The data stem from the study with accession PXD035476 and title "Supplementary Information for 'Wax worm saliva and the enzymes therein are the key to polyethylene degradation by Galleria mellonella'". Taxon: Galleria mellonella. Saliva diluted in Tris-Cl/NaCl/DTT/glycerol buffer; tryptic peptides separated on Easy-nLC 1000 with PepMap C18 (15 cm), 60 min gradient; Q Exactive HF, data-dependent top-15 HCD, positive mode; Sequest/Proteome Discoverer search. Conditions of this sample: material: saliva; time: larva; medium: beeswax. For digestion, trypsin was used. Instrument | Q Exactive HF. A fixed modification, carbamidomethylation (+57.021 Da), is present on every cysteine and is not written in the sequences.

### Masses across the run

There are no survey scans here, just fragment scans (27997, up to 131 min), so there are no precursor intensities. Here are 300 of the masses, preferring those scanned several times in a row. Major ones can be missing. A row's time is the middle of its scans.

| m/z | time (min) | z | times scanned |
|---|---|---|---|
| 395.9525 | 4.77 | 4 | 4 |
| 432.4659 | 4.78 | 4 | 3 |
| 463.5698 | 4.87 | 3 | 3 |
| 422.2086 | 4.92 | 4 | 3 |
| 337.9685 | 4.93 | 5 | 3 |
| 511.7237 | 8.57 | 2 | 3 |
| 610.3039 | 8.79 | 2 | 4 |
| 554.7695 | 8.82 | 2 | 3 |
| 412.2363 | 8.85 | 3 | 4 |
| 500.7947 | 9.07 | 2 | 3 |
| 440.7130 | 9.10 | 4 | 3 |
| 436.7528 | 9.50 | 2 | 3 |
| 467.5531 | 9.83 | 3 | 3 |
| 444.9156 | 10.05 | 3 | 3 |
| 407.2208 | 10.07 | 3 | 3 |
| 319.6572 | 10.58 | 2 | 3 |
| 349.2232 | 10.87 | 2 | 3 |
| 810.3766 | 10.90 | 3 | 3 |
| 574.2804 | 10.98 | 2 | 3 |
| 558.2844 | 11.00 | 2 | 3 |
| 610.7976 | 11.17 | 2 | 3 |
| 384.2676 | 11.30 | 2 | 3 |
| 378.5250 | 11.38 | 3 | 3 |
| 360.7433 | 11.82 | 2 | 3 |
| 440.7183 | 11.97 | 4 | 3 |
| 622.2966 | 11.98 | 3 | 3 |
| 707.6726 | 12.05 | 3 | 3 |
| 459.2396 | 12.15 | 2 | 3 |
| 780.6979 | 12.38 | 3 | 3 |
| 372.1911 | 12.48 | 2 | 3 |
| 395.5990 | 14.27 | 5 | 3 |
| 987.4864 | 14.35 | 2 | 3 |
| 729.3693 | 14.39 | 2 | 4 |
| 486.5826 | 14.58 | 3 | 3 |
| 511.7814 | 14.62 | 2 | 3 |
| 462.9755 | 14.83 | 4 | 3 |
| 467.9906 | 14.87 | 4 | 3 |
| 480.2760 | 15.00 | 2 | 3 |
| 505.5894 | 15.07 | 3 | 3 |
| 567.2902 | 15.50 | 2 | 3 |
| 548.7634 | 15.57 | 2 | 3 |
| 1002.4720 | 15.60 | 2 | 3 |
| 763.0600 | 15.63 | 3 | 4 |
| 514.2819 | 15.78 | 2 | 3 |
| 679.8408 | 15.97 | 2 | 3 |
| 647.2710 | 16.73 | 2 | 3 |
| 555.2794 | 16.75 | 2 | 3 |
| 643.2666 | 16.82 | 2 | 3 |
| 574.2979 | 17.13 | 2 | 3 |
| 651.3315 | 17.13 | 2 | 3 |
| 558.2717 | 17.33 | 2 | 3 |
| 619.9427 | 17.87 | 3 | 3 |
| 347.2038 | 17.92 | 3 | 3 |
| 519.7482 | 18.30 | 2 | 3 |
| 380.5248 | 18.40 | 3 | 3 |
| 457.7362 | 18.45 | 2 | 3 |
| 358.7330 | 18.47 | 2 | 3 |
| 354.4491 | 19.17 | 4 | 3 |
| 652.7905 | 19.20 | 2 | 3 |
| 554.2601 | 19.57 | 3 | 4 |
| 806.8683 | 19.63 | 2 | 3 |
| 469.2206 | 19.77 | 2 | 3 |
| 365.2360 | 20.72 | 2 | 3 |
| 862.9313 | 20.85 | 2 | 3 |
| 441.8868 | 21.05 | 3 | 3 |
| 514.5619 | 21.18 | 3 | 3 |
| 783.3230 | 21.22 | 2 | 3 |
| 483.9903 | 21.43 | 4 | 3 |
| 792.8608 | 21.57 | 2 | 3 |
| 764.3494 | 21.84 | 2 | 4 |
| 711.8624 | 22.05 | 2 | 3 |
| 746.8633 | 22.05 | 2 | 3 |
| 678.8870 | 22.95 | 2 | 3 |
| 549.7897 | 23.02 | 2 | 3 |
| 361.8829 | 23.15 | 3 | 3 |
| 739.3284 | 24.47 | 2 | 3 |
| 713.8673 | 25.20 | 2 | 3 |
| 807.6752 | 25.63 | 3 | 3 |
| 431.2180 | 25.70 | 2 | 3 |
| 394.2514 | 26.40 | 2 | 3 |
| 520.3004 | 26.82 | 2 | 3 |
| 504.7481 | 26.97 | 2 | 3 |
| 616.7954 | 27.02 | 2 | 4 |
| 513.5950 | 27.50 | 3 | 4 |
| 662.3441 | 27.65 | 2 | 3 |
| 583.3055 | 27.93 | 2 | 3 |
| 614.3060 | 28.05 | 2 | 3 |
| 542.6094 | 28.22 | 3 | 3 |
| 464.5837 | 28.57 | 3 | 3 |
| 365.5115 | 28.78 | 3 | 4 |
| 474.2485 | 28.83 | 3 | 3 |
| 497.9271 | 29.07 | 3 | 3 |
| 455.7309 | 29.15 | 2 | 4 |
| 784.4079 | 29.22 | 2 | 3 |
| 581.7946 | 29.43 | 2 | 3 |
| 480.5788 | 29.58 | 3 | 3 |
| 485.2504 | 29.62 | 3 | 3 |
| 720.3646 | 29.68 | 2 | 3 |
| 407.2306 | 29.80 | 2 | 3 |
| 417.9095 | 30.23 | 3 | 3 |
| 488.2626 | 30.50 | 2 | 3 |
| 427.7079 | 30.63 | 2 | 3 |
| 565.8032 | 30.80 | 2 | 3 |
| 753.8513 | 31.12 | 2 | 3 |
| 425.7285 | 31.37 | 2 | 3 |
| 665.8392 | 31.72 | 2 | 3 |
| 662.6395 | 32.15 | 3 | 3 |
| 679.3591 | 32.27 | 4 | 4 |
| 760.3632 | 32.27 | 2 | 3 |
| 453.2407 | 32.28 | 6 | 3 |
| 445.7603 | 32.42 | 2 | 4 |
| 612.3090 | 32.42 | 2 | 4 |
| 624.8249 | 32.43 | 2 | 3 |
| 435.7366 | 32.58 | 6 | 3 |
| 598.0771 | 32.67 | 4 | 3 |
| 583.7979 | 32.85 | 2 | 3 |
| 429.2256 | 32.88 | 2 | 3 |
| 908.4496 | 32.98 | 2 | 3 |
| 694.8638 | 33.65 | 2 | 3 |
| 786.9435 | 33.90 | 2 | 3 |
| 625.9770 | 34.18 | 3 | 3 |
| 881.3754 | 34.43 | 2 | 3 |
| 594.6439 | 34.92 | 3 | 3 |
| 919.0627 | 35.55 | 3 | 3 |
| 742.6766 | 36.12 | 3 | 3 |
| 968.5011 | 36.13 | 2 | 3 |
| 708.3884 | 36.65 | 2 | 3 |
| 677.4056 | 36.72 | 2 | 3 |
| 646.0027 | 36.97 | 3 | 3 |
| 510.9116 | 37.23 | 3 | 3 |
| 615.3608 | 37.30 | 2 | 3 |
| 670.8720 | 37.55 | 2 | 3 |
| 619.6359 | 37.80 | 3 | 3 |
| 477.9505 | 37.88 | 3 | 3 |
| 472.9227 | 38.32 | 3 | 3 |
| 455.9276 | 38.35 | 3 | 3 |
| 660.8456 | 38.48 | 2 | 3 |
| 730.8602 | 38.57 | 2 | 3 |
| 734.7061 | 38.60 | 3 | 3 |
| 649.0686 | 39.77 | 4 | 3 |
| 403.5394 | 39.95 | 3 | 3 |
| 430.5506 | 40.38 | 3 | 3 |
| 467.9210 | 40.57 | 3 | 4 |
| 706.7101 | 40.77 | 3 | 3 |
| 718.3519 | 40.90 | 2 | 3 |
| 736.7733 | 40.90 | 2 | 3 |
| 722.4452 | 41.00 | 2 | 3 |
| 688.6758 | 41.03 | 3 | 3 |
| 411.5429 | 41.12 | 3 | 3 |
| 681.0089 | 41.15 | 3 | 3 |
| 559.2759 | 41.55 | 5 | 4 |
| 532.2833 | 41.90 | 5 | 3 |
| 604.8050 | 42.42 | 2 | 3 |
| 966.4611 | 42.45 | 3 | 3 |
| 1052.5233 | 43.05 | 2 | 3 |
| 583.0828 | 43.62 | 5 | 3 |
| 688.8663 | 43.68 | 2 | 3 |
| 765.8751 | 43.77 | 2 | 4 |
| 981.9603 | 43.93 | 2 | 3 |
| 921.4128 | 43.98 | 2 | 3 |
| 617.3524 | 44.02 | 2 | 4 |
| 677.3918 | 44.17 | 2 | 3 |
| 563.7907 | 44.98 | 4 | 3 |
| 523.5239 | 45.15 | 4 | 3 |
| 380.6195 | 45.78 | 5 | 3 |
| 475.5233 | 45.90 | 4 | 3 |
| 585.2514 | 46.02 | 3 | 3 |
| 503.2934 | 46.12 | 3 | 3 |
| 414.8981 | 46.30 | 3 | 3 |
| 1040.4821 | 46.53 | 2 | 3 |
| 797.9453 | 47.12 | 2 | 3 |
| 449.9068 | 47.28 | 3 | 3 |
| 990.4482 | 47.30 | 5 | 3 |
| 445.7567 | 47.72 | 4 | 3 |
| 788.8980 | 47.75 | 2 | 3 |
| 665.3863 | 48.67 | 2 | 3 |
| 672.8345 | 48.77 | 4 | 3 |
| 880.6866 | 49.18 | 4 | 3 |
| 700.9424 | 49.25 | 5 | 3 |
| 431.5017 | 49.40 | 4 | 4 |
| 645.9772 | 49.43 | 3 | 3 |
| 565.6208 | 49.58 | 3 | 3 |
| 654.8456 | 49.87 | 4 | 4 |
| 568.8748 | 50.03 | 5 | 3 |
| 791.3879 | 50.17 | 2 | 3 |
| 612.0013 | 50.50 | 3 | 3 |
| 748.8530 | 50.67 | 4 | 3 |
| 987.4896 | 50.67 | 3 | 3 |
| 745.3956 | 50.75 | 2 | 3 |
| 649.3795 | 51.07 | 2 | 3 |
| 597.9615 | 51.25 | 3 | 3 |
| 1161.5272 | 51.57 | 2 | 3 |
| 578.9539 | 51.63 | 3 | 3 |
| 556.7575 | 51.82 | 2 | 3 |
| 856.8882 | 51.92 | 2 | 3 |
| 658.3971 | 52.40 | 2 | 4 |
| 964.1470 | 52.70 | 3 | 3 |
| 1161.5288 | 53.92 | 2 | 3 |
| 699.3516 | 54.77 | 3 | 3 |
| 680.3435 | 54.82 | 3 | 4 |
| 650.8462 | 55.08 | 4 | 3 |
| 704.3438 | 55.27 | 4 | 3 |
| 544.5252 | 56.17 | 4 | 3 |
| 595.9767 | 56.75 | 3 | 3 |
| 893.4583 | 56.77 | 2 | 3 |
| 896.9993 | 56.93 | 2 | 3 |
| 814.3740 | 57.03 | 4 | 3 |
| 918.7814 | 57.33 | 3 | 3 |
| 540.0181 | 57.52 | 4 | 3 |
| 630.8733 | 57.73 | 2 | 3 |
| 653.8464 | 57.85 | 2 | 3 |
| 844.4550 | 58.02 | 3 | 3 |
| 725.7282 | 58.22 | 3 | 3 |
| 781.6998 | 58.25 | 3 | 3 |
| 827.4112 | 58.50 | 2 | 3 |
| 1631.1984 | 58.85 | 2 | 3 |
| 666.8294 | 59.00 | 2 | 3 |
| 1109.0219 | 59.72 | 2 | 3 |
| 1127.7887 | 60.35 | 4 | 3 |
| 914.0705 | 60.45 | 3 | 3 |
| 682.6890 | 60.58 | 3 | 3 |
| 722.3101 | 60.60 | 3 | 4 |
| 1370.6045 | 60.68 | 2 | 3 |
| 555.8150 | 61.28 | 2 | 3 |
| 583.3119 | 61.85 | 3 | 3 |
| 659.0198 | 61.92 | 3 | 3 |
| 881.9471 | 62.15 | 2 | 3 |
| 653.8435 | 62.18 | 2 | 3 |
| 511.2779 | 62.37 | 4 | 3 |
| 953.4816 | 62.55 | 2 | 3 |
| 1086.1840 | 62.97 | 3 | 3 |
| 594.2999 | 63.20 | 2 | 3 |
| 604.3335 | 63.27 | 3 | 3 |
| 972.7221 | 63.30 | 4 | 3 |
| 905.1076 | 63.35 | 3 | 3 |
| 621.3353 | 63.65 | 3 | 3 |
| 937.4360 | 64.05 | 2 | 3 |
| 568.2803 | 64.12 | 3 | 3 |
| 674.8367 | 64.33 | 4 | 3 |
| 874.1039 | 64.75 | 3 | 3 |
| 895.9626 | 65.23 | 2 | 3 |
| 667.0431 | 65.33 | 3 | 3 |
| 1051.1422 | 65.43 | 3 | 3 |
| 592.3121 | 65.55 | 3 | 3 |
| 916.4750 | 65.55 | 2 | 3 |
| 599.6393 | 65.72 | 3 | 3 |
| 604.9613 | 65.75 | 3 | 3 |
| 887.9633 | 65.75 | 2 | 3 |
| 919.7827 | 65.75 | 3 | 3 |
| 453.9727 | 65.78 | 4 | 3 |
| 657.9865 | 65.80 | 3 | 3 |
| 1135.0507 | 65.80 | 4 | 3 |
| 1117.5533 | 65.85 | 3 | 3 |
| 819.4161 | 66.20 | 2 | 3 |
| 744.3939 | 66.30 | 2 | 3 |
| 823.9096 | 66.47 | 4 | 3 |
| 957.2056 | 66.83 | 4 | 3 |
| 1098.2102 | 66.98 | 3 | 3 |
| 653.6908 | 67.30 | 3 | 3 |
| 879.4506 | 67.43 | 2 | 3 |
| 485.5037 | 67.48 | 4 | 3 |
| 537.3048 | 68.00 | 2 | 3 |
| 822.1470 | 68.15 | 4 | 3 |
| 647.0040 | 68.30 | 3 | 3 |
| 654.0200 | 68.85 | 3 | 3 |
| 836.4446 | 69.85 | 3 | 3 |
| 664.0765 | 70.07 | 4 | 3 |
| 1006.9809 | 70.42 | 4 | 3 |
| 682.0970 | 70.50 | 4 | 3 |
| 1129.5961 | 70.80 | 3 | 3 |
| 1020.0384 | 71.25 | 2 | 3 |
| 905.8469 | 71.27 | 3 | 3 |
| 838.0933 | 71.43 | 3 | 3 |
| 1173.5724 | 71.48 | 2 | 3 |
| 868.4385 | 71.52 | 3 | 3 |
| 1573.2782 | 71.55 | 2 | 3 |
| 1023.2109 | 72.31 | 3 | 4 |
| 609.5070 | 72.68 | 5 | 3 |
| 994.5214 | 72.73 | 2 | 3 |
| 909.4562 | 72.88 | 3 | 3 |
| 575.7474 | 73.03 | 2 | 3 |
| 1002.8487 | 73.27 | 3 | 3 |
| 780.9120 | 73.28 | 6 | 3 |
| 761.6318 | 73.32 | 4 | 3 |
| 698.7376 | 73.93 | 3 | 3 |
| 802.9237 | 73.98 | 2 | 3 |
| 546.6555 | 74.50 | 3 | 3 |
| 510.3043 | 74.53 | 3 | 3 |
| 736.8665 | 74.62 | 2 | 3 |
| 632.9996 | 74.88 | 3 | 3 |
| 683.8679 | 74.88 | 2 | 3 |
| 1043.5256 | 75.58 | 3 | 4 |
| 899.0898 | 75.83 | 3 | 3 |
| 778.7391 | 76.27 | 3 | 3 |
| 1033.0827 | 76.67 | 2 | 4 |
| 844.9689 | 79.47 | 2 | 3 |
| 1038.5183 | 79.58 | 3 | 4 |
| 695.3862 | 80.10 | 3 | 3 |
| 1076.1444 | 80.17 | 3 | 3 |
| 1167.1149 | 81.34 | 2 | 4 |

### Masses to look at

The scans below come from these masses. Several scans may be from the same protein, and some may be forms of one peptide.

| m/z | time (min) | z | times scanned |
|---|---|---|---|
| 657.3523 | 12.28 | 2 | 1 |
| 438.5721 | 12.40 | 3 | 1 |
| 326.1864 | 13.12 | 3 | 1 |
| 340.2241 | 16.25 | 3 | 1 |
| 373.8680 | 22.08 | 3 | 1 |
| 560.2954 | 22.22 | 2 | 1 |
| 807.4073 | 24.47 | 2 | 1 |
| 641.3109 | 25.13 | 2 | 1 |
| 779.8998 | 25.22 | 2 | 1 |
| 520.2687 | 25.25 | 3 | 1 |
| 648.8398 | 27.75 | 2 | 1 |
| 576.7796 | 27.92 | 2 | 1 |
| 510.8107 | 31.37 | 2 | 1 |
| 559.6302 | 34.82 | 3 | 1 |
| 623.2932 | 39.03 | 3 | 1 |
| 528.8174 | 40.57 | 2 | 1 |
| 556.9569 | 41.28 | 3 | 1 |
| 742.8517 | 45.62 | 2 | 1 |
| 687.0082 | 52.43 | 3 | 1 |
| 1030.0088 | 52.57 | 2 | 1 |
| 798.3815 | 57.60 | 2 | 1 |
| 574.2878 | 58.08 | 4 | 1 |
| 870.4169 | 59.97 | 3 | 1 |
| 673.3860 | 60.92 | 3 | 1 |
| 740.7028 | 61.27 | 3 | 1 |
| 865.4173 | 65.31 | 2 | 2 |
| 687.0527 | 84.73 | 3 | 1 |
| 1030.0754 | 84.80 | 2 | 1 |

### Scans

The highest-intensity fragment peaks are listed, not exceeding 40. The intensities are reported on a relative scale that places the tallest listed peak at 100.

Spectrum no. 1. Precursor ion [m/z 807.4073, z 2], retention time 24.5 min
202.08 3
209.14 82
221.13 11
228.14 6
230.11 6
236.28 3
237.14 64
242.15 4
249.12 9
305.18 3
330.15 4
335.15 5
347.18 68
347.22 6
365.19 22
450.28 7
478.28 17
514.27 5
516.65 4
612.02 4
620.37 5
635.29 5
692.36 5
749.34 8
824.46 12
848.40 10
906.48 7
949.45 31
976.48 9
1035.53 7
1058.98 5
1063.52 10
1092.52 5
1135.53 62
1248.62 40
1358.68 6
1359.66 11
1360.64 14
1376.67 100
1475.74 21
Top hit: HVQIWTVNQATCR selected as M+1
Match probability: 90%
Runners-up: -
Source protein: trypsin (LOC113518463, Q961Y0)
Ions assigned: 209.14 [a2+], 228.14 [internal-VQ], 237.14 [b2+], 242.15 [internal-QI], 335.15 [y2+], 347.18 [b3-H2O+], 365.19 [b3+], 450.28 [a4+], 478.28 [b4+], 635.29 [y5+], 749.34 [y6+], 848.40 [y7+], 949.45 [y8+], 1135.53 [y9+], 1248.62 [y10+], 1358.68 [y11-H2O+], 1359.66 [y11-NH3+], 1376.67 [y11+], 1475.74 [y12+]

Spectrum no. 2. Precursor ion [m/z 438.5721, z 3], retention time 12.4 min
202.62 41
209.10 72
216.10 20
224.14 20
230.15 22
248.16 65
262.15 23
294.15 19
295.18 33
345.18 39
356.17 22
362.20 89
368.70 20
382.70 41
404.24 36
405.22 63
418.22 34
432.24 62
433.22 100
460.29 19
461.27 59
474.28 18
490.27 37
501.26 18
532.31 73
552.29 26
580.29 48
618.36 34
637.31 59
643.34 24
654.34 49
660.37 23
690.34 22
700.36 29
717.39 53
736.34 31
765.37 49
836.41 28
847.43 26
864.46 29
Top hit: QLAHFGQAVNTK
Match probability: 99%
Runners-up: -
Source protein: Lipase (LOC113514771, A0A6J1WJA5)
Ions assigned: 209.10 [internal-AH], 216.10 [internal-NT], 224.14 [b2-H2O+], 230.15 [y2-H2O+], 248.16 [y2+], 295.18 [b3-H2O+], 345.18 [y3-NH3+], 362.20 [y3+], 382.70 [b7-H2O++], 418.22 [b8-H2O++], 432.24 [b4-H2O+], 433.22 [b4-NH3+], 461.27 [y4+], 501.26 [y9++], 532.31 [y5+], 580.29 [b5-NH3+], 637.31 [b6-NH3+], 643.34 [y6-NH3+], 654.34 [b6+], 660.37 [y6+], 700.36 [y7-NH3+], 717.39 [y7+], 765.37 [b7-NH3+], 836.41 [b8-NH3+], 847.43 [y8-NH3+], 864.46 [y8+]

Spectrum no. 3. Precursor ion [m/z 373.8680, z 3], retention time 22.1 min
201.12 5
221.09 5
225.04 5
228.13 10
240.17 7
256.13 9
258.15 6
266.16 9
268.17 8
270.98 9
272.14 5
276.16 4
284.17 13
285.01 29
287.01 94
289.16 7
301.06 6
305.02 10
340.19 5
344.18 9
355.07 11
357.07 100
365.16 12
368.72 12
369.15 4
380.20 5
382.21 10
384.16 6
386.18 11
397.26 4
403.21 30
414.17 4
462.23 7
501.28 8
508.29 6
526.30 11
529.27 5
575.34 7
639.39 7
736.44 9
Top hit: YGYPIEIHK
Match probability: 90%
Runners-up: -
Source protein: Lipase (LOC113514771, A0A6J1WJA5)
Ions assigned: 221.09 [b2+], 266.16 [y2-H2O+], 284.17 [y2+], 368.72 [y6++], 384.16 [b3+], 397.26 [y3+], 508.29 [y4-H2O+], 526.30 [y4+], 639.39 [y5+], 736.44 [y6+]

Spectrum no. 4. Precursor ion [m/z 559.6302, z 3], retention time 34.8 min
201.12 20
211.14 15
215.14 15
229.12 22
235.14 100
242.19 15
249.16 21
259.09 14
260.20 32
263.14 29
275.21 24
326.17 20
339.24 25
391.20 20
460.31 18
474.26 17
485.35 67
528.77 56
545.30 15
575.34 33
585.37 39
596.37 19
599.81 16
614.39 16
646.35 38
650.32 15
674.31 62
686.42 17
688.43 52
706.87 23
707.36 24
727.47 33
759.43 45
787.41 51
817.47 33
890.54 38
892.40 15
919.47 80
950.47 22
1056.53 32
Top hit: IDTDKDGFVTPVELK
Match probability: 80%
Runners-up: -
Source protein: Calumenin-B (LOC113523597, A0ABM3N583), if the peptide is right
Ions assigned: 201.12 [a2+], 229.12 [b2+], 242.19 [y2-H2O+], 260.20 [y2+], 585.37 [y5+], 686.42 [y6+], 892.40 [b8+]

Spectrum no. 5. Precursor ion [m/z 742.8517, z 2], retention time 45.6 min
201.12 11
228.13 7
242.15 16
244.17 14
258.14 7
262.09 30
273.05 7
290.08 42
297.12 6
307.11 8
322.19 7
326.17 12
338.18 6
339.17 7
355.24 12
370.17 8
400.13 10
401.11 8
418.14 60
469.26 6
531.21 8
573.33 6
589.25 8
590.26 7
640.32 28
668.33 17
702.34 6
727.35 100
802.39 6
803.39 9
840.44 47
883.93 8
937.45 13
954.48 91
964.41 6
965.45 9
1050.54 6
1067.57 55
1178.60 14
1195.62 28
Top hit: CEQLNISGNFFR
Match probability: 99%
Runners-up: -
Source protein: Large ribosomal subunit protein uL13 (RpL13A, A0A3G1T1J7)
Ions assigned: 201.12 [internal-IS], 228.13 [internal-LN], 242.15 [internal-QL], 258.14 [internal-ISG], 262.09 [a2+], 290.08 [b2+], 322.19 [y2+], 400.13 [b3-H2O+], 401.11 [b3-NH3+], 418.14 [b3+], 640.32 [y5+], 727.35 [y6+], 840.44 [y7+], 937.45 [y8-NH3+], 954.48 [y8+], 1050.54 [y9-NH3+], 1067.57 [y9+], 1178.60 [y10-NH3+], 1195.62 [y10+]

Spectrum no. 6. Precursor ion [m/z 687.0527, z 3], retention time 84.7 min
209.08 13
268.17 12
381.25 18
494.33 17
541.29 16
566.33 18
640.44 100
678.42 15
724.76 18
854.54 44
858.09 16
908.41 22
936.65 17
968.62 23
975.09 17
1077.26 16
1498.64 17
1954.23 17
Top hit: YSSNVIEDALLDVPGLLLK
Match probability: 60%
Runners-up: -
Source protein: Lipase (LOC113514771, A0A6J1WJA5), if the peptide is right
Ions assigned: 268.17 [internal-PGL], 381.25 [internal-PGLL], 494.33 [internal-PGLLL], 640.44 [y6+], 854.54 [y8+], 908.41 [b8+]

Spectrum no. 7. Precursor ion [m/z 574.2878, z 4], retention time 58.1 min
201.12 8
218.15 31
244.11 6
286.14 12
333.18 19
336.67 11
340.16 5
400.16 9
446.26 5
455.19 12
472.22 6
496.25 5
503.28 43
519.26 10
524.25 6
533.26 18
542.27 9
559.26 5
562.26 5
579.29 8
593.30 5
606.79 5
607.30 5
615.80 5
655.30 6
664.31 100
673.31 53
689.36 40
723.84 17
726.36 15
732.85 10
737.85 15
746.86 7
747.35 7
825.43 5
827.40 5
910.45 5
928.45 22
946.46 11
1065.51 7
Top hit: EVERPSFTHFDFIWGIDAK
Match probability: 99%
Runners-up: -
Source protein: Lipase (LOC113514771, A0A6J1WJA5)
Ions assigned: 201.12 [a2+], 218.15 [y2+], 244.11 [internal-WG], 286.14 [internal-GID], 333.18 [y3+], 336.67 [y6-NH3++], 400.16 [internal-HFD], 446.26 [y4+], 472.22 [internal-WGID], 496.25 [b4-H2O+], 503.28 [y5+], 533.26 [b9-H2O++], 542.27 [b9++], 562.26 [internal-DFIW], 606.79 [b10-H2O++], 607.30 [b10-H2O++ 13C], 615.80 [b10++], 664.31 [b11-H2O++], 673.31 [b11++], 689.36 [y6+], 737.85 [b12-H2O++], 827.40 [b7-H2O+], 928.45 [b8-H2O+], 946.46 [b8+], 1065.51 [b9-H2O+]

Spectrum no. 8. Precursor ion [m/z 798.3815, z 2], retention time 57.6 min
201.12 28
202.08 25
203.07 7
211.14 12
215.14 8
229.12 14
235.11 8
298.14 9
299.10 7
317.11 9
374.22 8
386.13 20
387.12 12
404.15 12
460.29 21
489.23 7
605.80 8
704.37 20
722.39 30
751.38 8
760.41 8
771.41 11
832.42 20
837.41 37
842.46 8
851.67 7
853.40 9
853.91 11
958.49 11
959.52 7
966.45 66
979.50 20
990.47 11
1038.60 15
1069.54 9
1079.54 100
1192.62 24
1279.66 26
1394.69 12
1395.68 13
Top hit: NSDSLLEDFDTIAR
Match probability: 99%
Runners-up: -
Source protein: Uncharacterized protein LOC113509342 (LOC113509342, A0ABM3MHY7)
Ions assigned: 201.12 [internal-SL], 202.08 [b2+], 203.07 [internal-SD], 215.14 [internal-TI], 299.10 [b3-H2O+], 317.11 [b3+], 386.13 [b4-H2O+], 387.12 [b4-NH3+], 404.15 [b4+], 460.29 [y4+], 704.37 [y6-H2O+], 722.39 [y6+], 837.41 [y7+], 966.45 [y8+], 1079.54 [y9+], 1192.62 [y10+], 1279.66 [y11+], 1394.69 [y12+]

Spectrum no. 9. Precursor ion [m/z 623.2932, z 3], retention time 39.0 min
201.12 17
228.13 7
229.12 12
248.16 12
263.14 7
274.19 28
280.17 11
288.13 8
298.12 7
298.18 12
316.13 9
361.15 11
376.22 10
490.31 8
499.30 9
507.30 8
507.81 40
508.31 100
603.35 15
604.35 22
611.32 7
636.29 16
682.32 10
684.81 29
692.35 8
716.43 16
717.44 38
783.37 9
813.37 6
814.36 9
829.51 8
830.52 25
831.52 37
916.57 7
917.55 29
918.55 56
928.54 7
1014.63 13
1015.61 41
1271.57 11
Top hit: EWIAPPEFDHAEAEAR
Match probability: 90%
Runners-up: -
Source protein: Calumenin-B (LOC113523597, A0ABM3N583)
Ions assigned: 288.13 [a2+], 298.12 [b2-H2O+], 316.13 [b2+], 636.29 [y11++], 684.81 [y12++], 783.37 [y7+], 1271.57 [y11+]

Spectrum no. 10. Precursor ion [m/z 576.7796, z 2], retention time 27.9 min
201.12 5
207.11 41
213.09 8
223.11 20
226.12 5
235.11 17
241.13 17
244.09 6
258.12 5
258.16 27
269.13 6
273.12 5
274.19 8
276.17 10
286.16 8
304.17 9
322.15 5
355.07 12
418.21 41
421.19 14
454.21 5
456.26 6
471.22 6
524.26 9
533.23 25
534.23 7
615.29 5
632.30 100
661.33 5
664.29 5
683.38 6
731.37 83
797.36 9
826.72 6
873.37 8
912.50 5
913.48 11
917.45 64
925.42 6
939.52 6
Top hit: AYWVVDNER selected as M+1
Match probability: 99%
Runners-up: -
Source protein: Uncharacterized protein LOC113509342 (LOC113509342, A0ABM3MHY7)
Ions assigned: 207.11 [a2+], 235.11 [b2+], 244.09 [internal-NE], 286.16 [y2-H2O+], 304.17 [y2+], 418.21 [y3+], 421.19 [b3+], 533.23 [y4+], 632.30 [y5+], 731.37 [y6+], 917.45 [y7+]

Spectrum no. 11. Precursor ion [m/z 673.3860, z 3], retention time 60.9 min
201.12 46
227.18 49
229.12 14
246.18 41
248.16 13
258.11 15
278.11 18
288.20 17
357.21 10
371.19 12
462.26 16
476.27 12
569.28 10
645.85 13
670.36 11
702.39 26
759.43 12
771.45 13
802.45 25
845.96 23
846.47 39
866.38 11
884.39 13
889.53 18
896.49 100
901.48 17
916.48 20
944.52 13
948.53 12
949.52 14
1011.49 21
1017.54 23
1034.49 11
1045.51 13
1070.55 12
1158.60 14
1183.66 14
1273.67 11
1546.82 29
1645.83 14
Top hit: LLTSSILWRPEIFSEVK
Match probability: 90%
Runners-up: -
Source protein: Uncharacterized protein LOC113509342 (LOC113509342, A0ABM3MHY7)
Ions assigned: 201.12 [internal-SI], 227.18 [b2+], 229.12 [internal-EV], 246.18 [y2+], 357.21 [y3-H2O+], 462.26 [y4+], 645.85 [y10++], 702.39 [y11++], 802.45 [y13++], 845.96 [y14++], 846.47 [y14++ 13C], 896.49 [y15++], 944.52 [y16-NH3++], 1273.67 [y10-NH3+]

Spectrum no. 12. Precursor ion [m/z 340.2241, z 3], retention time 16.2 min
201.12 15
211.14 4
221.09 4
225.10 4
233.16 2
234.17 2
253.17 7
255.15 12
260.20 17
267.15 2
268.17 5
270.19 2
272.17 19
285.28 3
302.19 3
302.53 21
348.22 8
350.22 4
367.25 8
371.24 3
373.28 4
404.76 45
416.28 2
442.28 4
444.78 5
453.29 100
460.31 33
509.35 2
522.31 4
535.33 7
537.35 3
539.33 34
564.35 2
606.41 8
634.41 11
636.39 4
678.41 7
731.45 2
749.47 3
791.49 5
Top hit: LPLRPAVPR
Match probability: 99%
Runners-up: -
Source protein: Uncharacterized protein LOC113509342 (LOC113509342, A0ABM3MHY7)
Ions assigned: 211.14 [b2+], 255.15 [y2-NH3+], 270.19 [internal-LR], 272.17 [y2+], 302.53 [y8+++], 348.22 [y6++], 367.25 [internal-PLR], 371.24 [y3+], 404.76 [y7++], 442.28 [y4+], 444.78 [y8-NH3++], 453.29 [y8++], 522.31 [y5-NH3+], 535.33 [internal-PLRPA], 539.33 [y5+], 634.41 [internal-PLRPAV], 678.41 [y6-NH3+], 791.49 [y7-NH3+]

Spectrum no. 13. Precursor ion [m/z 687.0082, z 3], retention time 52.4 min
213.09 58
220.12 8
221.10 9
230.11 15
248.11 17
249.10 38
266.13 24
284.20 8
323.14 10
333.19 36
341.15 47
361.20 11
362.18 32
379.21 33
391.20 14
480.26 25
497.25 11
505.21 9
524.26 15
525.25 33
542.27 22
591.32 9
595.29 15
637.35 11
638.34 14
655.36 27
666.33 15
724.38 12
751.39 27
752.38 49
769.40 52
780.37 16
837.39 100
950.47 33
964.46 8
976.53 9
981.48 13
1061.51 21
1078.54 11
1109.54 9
Top hit: QHLYLNPDQLGNADFWK
Match probability: 99%
Runners-up: -
Source protein: Lipase (LOC113514771, A0A6J1WJA5)
Ions assigned: 213.09 [internal-PD], 248.11 [b2-H2O+], 249.10 [b2-NH3+], 266.13 [b2+], 333.19 [y2+], 341.15 [internal-PDQ], 361.20 [b3-H2O+], 362.18 [b3-NH3+], 379.21 [b3+], 391.20 [internal-YLN], 480.26 [y3+], 524.26 [b4-H2O+], 525.25 [b4-NH3+], 542.27 [b4+], 595.29 [y4+], 637.35 [b5-H2O+], 638.34 [b5-NH3+], 655.36 [b5+], 666.33 [y5+], 751.39 [b6-H2O+], 752.38 [b6-NH3+], 769.40 [b6+], 780.37 [y6+], 837.39 [y7+], 950.47 [y8+], 964.46 [b8-NH3+], 981.48 [b8+], 1061.51 [y9-NH3+], 1078.54 [y9+], 1109.54 [b9+]

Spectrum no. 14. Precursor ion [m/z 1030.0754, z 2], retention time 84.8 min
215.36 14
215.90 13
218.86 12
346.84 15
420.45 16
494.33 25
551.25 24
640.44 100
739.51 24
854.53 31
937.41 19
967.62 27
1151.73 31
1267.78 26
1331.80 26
Top hit: YSSNVIEDALLDVPGLLLK
Match probability: 90%
Runners-up: -
Source protein: Lipase (LOC113514771, A0A6J1WJA5)
Ions assigned: 494.33 [internal-PGLLL], 551.25 [b5+], 640.44 [y6+], 739.51 [y7+], 854.53 [y8+], 967.62 [y9+], 1151.73 [y11+]

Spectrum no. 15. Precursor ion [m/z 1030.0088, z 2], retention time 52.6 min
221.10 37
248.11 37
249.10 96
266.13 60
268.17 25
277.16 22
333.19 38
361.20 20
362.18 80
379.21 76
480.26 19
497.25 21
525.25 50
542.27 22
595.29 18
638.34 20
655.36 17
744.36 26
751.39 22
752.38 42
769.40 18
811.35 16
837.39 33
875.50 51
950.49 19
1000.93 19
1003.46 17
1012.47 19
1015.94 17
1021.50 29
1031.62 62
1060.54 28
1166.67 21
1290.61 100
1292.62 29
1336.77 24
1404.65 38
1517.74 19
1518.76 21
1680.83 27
The same neutral mass as scan 13, at another charge and at about the same time. The peaks in common include that scan's b4+, b5+, b6+, y2+, y3+, y4+, y7+ and y8+.
Top hit: QHLYLNPDQLGNADFWK
Match probability: 99%
Runners-up: -
Source protein: Lipase (LOC113514771, A0A6J1WJA5)
Ions assigned: 248.11 [b2-H2O+], 249.10 [b2-NH3+], 266.13 [b2+], 277.16 [internal-LY], 333.19 [y2+], 361.20 [b3-H2O+], 362.18 [b3-NH3+], 379.21 [b3+], 480.26 [y3+], 525.25 [b4-NH3+], 542.27 [b4+], 595.29 [y4+], 655.36 [b5+], 751.39 [b6-H2O+], 752.38 [b6-NH3+], 769.40 [b6+], 837.39 [y7+], 950.49 [y8+], 1021.50 [p-NH3++], 1060.54 [y9-H2O+], 1290.61 [y11+], 1404.65 [y12+], 1517.74 [y13+], 1518.76 [y13+ 13C], 1680.83 [y14+]

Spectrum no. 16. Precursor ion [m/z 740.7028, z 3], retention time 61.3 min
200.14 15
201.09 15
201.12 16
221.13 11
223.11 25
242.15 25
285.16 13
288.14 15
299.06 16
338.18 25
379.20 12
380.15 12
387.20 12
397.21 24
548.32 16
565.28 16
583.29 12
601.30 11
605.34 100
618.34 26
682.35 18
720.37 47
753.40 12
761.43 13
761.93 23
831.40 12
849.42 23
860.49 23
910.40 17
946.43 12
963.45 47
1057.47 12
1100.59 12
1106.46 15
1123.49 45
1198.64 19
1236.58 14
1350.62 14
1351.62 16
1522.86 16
Top hit: EALTWVAVNLCNEDGPIYR
Match probability: 99%
Runners-up: -
Source protein: Lipase (LOC113514771, A0A6J1WJA5)
Ions assigned: 201.09 [b2+], 285.16 [internal-AVN], 288.14 [internal-TW], 338.18 [y2+], 387.20 [internal-TWV], 397.21 [b4-H2O+], 548.32 [y4+], 583.29 [b5-H2O+], 601.30 [b5+], 605.34 [y5+], 682.35 [b6-H2O+], 720.37 [y6+], 753.40 [b7-H2O+], 831.40 [y7-H2O+], 849.42 [y7+], 946.43 [y8-NH3+], 963.45 [y8+], 1106.46 [y9-NH3+], 1123.49 [y9+], 1236.58 [y10+], 1350.62 [y11+], 1351.62 [y11+ 13C]

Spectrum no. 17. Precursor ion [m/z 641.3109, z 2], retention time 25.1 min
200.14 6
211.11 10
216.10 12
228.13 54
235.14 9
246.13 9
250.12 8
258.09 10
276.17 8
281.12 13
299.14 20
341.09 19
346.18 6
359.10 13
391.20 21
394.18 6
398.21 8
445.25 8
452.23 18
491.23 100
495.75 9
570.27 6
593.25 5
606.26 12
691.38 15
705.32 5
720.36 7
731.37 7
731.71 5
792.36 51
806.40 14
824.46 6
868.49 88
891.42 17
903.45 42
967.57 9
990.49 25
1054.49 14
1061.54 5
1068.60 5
Top hit: INYVSVDPCSK
Match probability: 99%
Runners-up: -
Source protein: MD-2-related lipid-recognition protein-like (LOC113512953, A0A6J1WGM6)
Ions assigned: 200.14 [a2+], 211.11 [b2-NH3+], 228.13 [b2+], 258.09 [internal-PC], 391.20 [b3+], 394.18 [y3+], 491.23 [y4+], 606.26 [y5+], 705.32 [y6+], 792.36 [y7+], 891.42 [y8+], 1054.49 [y9+]

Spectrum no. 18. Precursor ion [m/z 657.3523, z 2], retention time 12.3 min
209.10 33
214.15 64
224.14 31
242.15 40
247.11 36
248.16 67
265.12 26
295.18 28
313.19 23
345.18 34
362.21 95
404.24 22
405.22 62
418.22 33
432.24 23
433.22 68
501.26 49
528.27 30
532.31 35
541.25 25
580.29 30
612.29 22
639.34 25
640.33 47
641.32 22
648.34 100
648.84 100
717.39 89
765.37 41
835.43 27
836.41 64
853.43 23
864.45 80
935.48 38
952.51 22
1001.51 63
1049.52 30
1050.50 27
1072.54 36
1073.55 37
The same neutral mass as scan 2, in a different charge state and at about the same time. Recurring here: scan 2's y2+, y3+, y5+, y7+, y8+ and y9++.
Top hit: QLAHFGQAVNTK
Match probability: 99%
Runners-up: -
Source protein: Lipase (LOC113514771, A0A6J1WJA5)
Ions assigned: 209.10 [internal-AH], 214.15 [a2+], 224.14 [b2-H2O+], 242.15 [b2+], 248.16 [y2+], 295.18 [b3-H2O+], 313.19 [b3+], 345.18 [y3-NH3+], 362.21 [y3+], 418.22 [b8-H2O++], 432.24 [b4-H2O+], 433.22 [b4-NH3+], 501.26 [y9++], 528.27 [y10-NH3++], 532.31 [y5+], 580.29 [b5-NH3+], 648.34 [p-H2O++], 648.84 [p-NH3++], 717.39 [y7+], 765.37 [b7-NH3+], 835.43 [b8-H2O+], 836.41 [b8-NH3+], 853.43 [b8+], 864.45 [y8+], 935.48 [b9-NH3+], 952.51 [b9+], 1001.51 [y9+], 1049.52 [b10-NH3+], 1072.54 [y10+], 1073.55 [y10+ 13C]

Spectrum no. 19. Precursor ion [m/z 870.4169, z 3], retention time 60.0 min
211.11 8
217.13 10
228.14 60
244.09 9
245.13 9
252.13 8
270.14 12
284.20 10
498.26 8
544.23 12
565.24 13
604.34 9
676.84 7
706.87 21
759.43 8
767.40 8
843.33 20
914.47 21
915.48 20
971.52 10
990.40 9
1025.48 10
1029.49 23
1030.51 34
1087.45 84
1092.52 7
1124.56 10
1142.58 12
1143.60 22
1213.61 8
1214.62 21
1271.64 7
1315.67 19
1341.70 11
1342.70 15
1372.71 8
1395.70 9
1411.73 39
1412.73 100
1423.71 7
Top hit: VSPLHPCFSVIDAVPFYDECTR
Match probability: 90%
Runners-up: -
Source protein: Uncharacterized protein LOC113509342 (LOC113509342, A0ABM3MHY7)
Ions assigned: 544.23 [y8++], 565.24 [y4+], 676.84 [b12++], 843.33 [y6+], 990.40 [y7+], 1025.48 [b9+], 1087.45 [y8+], 1124.56 [b10+], 1395.70 [a13+], 1423.71 [b13+]

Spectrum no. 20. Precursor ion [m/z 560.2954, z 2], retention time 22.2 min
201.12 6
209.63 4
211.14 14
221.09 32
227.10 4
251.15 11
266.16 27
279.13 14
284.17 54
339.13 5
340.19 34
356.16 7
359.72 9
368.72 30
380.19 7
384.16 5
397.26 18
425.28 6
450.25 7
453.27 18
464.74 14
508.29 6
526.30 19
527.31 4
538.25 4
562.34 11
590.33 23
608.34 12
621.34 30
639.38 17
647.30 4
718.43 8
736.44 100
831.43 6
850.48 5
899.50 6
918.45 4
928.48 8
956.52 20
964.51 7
Same neutral mass as scan 3, in a different charge state and at about the same time. Shared peaks include scan 3's b2+, b3+, y2+, y3+, y4+, y5+, y6+ and y6++.
Top hit: YGYPIEIHK
Match probability: 99%
Runners-up: -
Source protein: Lipase (LOC113514771, A0A6J1WJA5)
Ions assigned: 211.14 [internal-PI], 221.09 [b2+], 251.15 [internal-IH], 266.16 [y2-H2O+], 284.17 [y2+], 340.19 [internal-PIE], 356.16 [a3+], 359.72 [y6-H2O++], 368.72 [y6++], 380.19 [internal-EIH], 384.16 [b3+], 397.26 [y3+], 450.25 [y7++], 453.27 [internal-PIEI], 508.29 [y4-H2O+], 526.30 [y4+], 590.33 [internal-PIEIH], 639.38 [y5+], 718.43 [y6-H2O+], 736.44 [y6+], 899.50 [y7+], 956.52 [y8+]

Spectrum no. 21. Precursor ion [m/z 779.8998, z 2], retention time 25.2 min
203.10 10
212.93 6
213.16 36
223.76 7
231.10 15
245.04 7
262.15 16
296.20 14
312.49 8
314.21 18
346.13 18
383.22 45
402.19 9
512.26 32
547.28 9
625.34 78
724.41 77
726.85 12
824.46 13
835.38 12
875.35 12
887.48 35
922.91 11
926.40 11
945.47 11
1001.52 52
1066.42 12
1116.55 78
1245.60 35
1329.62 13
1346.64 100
Top hit: VITEDNYVLEAHR
Match probability: 99%
Runners-up: -
Source protein: Lipase (LOC113514771, A0A6J1WJA5)
Ions assigned: 203.10 [internal-TE-CO], 213.16 [b2+], 231.10 [internal-TE], 296.20 [b3-H2O+], 314.21 [b3+], 346.13 [internal-TED], 383.22 [y3+], 512.26 [y4+], 625.34 [y5+], 724.41 [y6+], 835.38 [b7+], 887.48 [y7+], 1001.52 [y8+], 1116.55 [y9+], 1245.60 [y10+], 1329.62 [y11-NH3+], 1346.64 [y11+]

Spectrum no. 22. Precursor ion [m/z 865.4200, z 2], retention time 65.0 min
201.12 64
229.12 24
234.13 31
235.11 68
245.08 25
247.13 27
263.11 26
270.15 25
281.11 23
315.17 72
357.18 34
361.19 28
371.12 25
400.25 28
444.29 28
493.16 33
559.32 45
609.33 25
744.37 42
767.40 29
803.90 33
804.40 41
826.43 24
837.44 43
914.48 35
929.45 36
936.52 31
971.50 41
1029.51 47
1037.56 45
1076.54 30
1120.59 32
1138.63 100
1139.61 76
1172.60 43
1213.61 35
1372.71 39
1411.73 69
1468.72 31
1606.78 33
Top hit: DFDDVTTVDLASYIR
Match probability: 99%
Runners-up: -
Source protein: Uncharacterized protein LOC113509342 (LOC113509342, A0ABM3MHY7)
Ions assigned: 235.11 [a2+], 263.11 [b2+], 493.16 [b4+], 609.33 [y5+], 837.44 [y7+], 936.52 [y8+], 1037.56 [y9+], 1120.59 [y10-H2O+], 1138.63 [y10+]

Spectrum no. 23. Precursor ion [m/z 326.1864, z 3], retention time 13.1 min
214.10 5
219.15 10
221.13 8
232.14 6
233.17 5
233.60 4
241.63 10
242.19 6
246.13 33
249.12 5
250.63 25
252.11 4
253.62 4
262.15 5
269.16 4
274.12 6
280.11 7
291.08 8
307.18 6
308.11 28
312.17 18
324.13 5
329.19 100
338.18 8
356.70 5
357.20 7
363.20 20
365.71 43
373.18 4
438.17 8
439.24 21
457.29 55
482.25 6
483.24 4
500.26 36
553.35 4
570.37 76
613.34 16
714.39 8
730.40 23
Top hit: VFCLKPGR
Match probability: 99%
Runners-up: -
Source protein: Large ribosomal subunit protein uL13 (RpL13A, A0A3G1T1J7)
Ions assigned: 219.15 [a2+], 232.14 [y2+], 242.19 [internal-LK], 246.13 [internal-CL-CO], 274.12 [internal-CL], 280.11 [internal-FC-CO], 308.11 [internal-FC], 312.17 [y3-NH3+], 329.19 [y3+], 357.20 [y6-NH3++], 365.71 [y6++], 439.24 [y7++], 457.29 [y4+], 553.35 [y5-NH3+], 570.37 [y5+], 730.40 [y6+]

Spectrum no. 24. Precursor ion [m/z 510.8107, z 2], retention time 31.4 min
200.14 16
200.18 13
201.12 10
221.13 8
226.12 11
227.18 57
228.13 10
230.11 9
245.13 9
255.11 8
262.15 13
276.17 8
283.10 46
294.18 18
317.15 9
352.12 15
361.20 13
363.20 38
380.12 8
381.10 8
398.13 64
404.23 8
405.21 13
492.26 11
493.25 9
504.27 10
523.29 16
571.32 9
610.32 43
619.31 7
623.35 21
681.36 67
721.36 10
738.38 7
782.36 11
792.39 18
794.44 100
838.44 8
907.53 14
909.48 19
Top hit: LLLASTQFK
Match probability: 99%
Runners-up: -
Source protein: Uncharacterized protein LOC113509342 (LOC113509342, A0ABM3MHY7)
Ions assigned: 227.18 [b2+], 230.11 [internal-TQ], 262.15 [y4++], 294.18 [y2+], 317.15 [internal-STQ], 404.23 [y3-H2O+], 405.21 [y3-NH3+], 523.29 [y4+], 610.32 [y5+], 681.36 [y6+], 794.44 [y7+], 907.53 [y8+]

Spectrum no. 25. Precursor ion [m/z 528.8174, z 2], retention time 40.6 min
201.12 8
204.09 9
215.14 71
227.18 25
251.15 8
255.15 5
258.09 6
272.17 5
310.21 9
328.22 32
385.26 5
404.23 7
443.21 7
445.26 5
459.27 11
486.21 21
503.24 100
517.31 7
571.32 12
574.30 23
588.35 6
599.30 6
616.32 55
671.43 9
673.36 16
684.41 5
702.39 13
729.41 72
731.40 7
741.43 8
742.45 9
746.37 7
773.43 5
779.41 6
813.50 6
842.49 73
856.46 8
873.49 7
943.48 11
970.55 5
Top hit: TLLLLPCAR
Match probability: 99%
Runners-up: -
Source protein: Uncharacterized protein LOC113509342 (LOC113509342, A0ABM3MHY7)
Ions assigned: 215.14 [b2+], 227.18 [internal-LL], 258.09 [internal-PC], 310.21 [b3-H2O+], 328.22 [b3+], 486.21 [y4-NH3+], 503.24 [y4+], 599.30 [y5-NH3+], 616.32 [y5+], 729.41 [y6+], 842.49 [y7+]

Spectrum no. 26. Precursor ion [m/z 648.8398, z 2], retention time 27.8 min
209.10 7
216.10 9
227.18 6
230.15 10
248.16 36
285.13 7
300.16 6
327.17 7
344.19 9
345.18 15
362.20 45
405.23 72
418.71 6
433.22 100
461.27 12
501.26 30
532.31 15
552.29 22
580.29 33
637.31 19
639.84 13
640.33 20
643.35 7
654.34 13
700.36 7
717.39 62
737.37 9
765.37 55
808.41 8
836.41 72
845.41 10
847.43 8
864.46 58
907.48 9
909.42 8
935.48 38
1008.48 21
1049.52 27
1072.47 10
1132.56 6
Compared with scan 18, the neutral mass is about 17.03 Da lighter. Shared peaks include that scan's y2+, y3+, y5+, y7+, y8+ and y9++. Moved by the same mass: that scan's b8+ to 836.41, b9+ to 935.48.
Top hit: [Gln->pyro-Glu]-QLAHFGQAVNTK
Match probability: 99%
Runners-up: -
Source protein: Lipase (LOC113514771, A0A6J1WJA5)
Ions assigned: 209.10 [internal-AH], 216.10 [internal-NT], 230.15 [y2-H2O+], 248.16 [y2+], 285.13 [internal-HF], 344.19 [y3-H2O+], 345.18 [y3-NH3+], 362.20 [y3+], 405.23 [a4+], 418.71 [b8++], 433.22 [b4+], 461.27 [y4+], 501.26 [y9++], 532.31 [y5+], 552.29 [a5+], 580.29 [b5+], 637.31 [b6+], 639.84 [p-H2O++], 640.33 [p-NH3++], 700.36 [y7-NH3+], 717.39 [y7+], 737.37 [a7+], 765.37 [b7+], 808.41 [a8+], 836.41 [b8+], 847.43 [y8-NH3+], 864.46 [y8+], 907.48 [a9+], 935.48 [b9+], 1049.52 [b10+], 1132.56 [b11-H2O+]

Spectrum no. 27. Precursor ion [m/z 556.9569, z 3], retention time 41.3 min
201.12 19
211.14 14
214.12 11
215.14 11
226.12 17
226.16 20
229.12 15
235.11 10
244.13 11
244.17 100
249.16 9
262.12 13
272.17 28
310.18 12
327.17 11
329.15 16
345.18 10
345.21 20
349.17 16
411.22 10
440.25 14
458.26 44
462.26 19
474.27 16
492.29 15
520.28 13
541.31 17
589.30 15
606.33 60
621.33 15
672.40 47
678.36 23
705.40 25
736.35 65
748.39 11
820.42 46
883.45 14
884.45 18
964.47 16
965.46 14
Top hit: TDKIYDIDVNFTPK
Match probability: 99%
Runners-up: -
Source protein: MD-2-related lipid-recognition protein-like (LOC113512953, A0A6J1WGM6)
Ions assigned: 201.12 [internal-DI-CO], 214.12 [internal-VN], 226.16 [y2-H2O+], 229.12 [internal-DI], 244.13 [internal-DK], 244.17 [y2+], 262.12 [internal-NF], 327.17 [b3-H2O+], 329.15 [internal-DVN], 345.18 [b3+], 345.21 [y3+], 440.25 [b4-H2O+], 458.26 [b4+], 474.27 [y4-H2O+], 492.29 [y4+], 520.28 [internal-DKIY], 589.30 [b10++], 606.33 [y5+], 621.33 [b5+], 705.40 [y6+], 736.35 [b6+], 820.42 [y7+], 964.47 [b8+]

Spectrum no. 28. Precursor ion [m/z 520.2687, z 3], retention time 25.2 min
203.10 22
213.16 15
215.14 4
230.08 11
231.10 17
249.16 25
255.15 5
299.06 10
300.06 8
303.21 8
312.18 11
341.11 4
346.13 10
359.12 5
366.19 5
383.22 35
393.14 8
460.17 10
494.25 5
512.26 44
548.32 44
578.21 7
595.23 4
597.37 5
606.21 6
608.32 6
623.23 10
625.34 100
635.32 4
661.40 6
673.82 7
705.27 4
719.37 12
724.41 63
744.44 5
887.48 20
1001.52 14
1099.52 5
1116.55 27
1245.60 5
The same neutral mass as scan 21, in a different charge state and at about the same time. Shared peaks include scan 21's b2+, y3+, y4+, y5+, y6+, y7+, y8+ and y9+.
Top hit: VITEDNYVLEAHR
Match probability: 99%
Runners-up: -
Source protein: Lipase (LOC113514771, A0A6J1WJA5)
Ions assigned: 203.10 [internal-TE-CO], 213.16 [b2+], 215.14 [internal-IT], 230.08 [internal-DN], 231.10 [internal-TE], 312.18 [y2+], 341.11 [internal-EDN-H2O], 346.13 [internal-TED], 359.12 [internal-EDN], 366.19 [y3-NH3+], 383.22 [y3+], 393.14 [internal-DNY], 460.17 [internal-TEDN], 494.25 [y4-H2O+], 512.26 [y4+], 608.32 [y5-NH3+], 625.34 [y5+], 673.82 [y11++], 724.41 [y6+], 887.48 [y7+], 1001.52 [y8+], 1099.52 [y9-NH3+], 1116.55 [y9+]

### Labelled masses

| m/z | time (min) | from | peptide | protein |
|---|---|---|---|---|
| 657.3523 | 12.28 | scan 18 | QLAHFGQAVNTK | Lipase (A0A6J1WJA5) |
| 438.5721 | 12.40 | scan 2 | QLAHFGQAVNTK | Lipase (A0A6J1WJA5) |
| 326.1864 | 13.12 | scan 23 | VFCLKPGR | RpL13A |
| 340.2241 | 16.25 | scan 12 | LPLRPAVPR | Uncharacterized protein LOC113509342 (A0ABM3MHY7) |
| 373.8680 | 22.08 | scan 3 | YGYPIEIHK | Lipase (A0A6J1WJA5) |
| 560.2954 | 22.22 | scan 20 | YGYPIEIHK | Lipase (A0A6J1WJA5) |
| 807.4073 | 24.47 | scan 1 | HVQIWTVNQATCR selected as M+1 | trypsin (Q961Y0) |
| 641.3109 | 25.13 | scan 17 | INYVSVDPCSK | MD-2-related lipid-recognition protein-like (A0A6J1WGM6) |
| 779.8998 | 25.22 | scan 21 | VITEDNYVLEAHR | Lipase (A0A6J1WJA5) |
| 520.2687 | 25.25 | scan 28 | VITEDNYVLEAHR | Lipase (A0A6J1WJA5) |
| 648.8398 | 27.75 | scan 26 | [Gln->pyro-Glu]-QLAHFGQAVNTK | Lipase (A0A6J1WJA5) |
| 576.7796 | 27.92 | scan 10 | AYWVVDNER selected as M+1 | Uncharacterized protein LOC113509342 (A0ABM3MHY7) |
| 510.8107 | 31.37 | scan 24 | LLLASTQFK | Uncharacterized protein LOC113509342 (A0ABM3MHY7) |
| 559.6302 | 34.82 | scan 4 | IDTDKDGFVTPVELK (uncertain) | Calumenin-B (A0ABM3N583), if the peptide is right |
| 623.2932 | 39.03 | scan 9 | EWIAPPEFDHAEAEAR | Calumenin-B (A0ABM3N583) |
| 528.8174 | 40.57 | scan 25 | TLLLLPCAR | Uncharacterized protein LOC113509342 (A0ABM3MHY7) |
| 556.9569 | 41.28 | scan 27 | TDKIYDIDVNFTPK | MD-2-related lipid-recognition protein-like (A0A6J1WGM6) |
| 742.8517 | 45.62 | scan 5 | CEQLNISGNFFR | RpL13A |
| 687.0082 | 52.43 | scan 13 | QHLYLNPDQLGNADFWK | Lipase (A0A6J1WJA5) |
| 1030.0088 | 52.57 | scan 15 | QHLYLNPDQLGNADFWK | Lipase (A0A6J1WJA5) |
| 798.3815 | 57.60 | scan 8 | NSDSLLEDFDTIAR | Uncharacterized protein LOC113509342 (A0ABM3MHY7) |
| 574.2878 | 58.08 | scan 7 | EVERPSFTHFDFIWGIDAK | Lipase (A0A6J1WJA5) |
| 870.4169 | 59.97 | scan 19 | VSPLHPCFSVIDAVPFYDECTR | Uncharacterized protein LOC113509342 (A0ABM3MHY7) |
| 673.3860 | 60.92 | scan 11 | LLTSSILWRPEIFSEVK | Uncharacterized protein LOC113509342 (A0ABM3MHY7) |
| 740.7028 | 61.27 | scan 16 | EALTWVAVNLCNEDGPIYR | Lipase (A0A6J1WJA5) |
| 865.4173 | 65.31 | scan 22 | DFDDVTTVDLASYIR | Uncharacterized protein LOC113509342 (A0ABM3MHY7) |
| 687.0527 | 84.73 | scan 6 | YSSNVIEDALLDVPGLLLK (uncertain) | Lipase (A0A6J1WJA5), if the peptide is right |
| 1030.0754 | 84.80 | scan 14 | YSSNVIEDALLDVPGLLLK | Lipase (A0A6J1WJA5) |

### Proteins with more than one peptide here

- Scans 2, 3, 7, 13, 14, 15, 16, 18, 20, 21, 26 and 28: 7 peptides of Lipase (LOC113514771, A0A6J1WJA5). These scans cover residues 36-76, 138-154, 255-273, 307-318 and 382-400 of its 419 residues. Scan 6 may belong here too.
- Scans 5 and 23: 2 peptides of Large ribosomal subunit protein uL13 (RpL13A, A0A3G1T1J7). These scans cover residues 40-51 and 128-135 of its 204 residues.
- Scans 8, 10, 11, 12, 19, 22, 24 and 25: 8 peptides of Uncharacterized protein LOC113509342 (LOC113509342, A0ABM3MHY7). These scans cover residues 480-488, 749-757, 1292-1305, 2492-2506, 2512-2528, 3158-3179 and 3346-3363 of its 3547 residues.
- Scans 17 and 27: 2 peptides of MD-2-related lipid-recognition protein-like (LOC113512953, A0A6J1WGM6). These scans cover residues 35-45 and 54-67 of its 160 residues.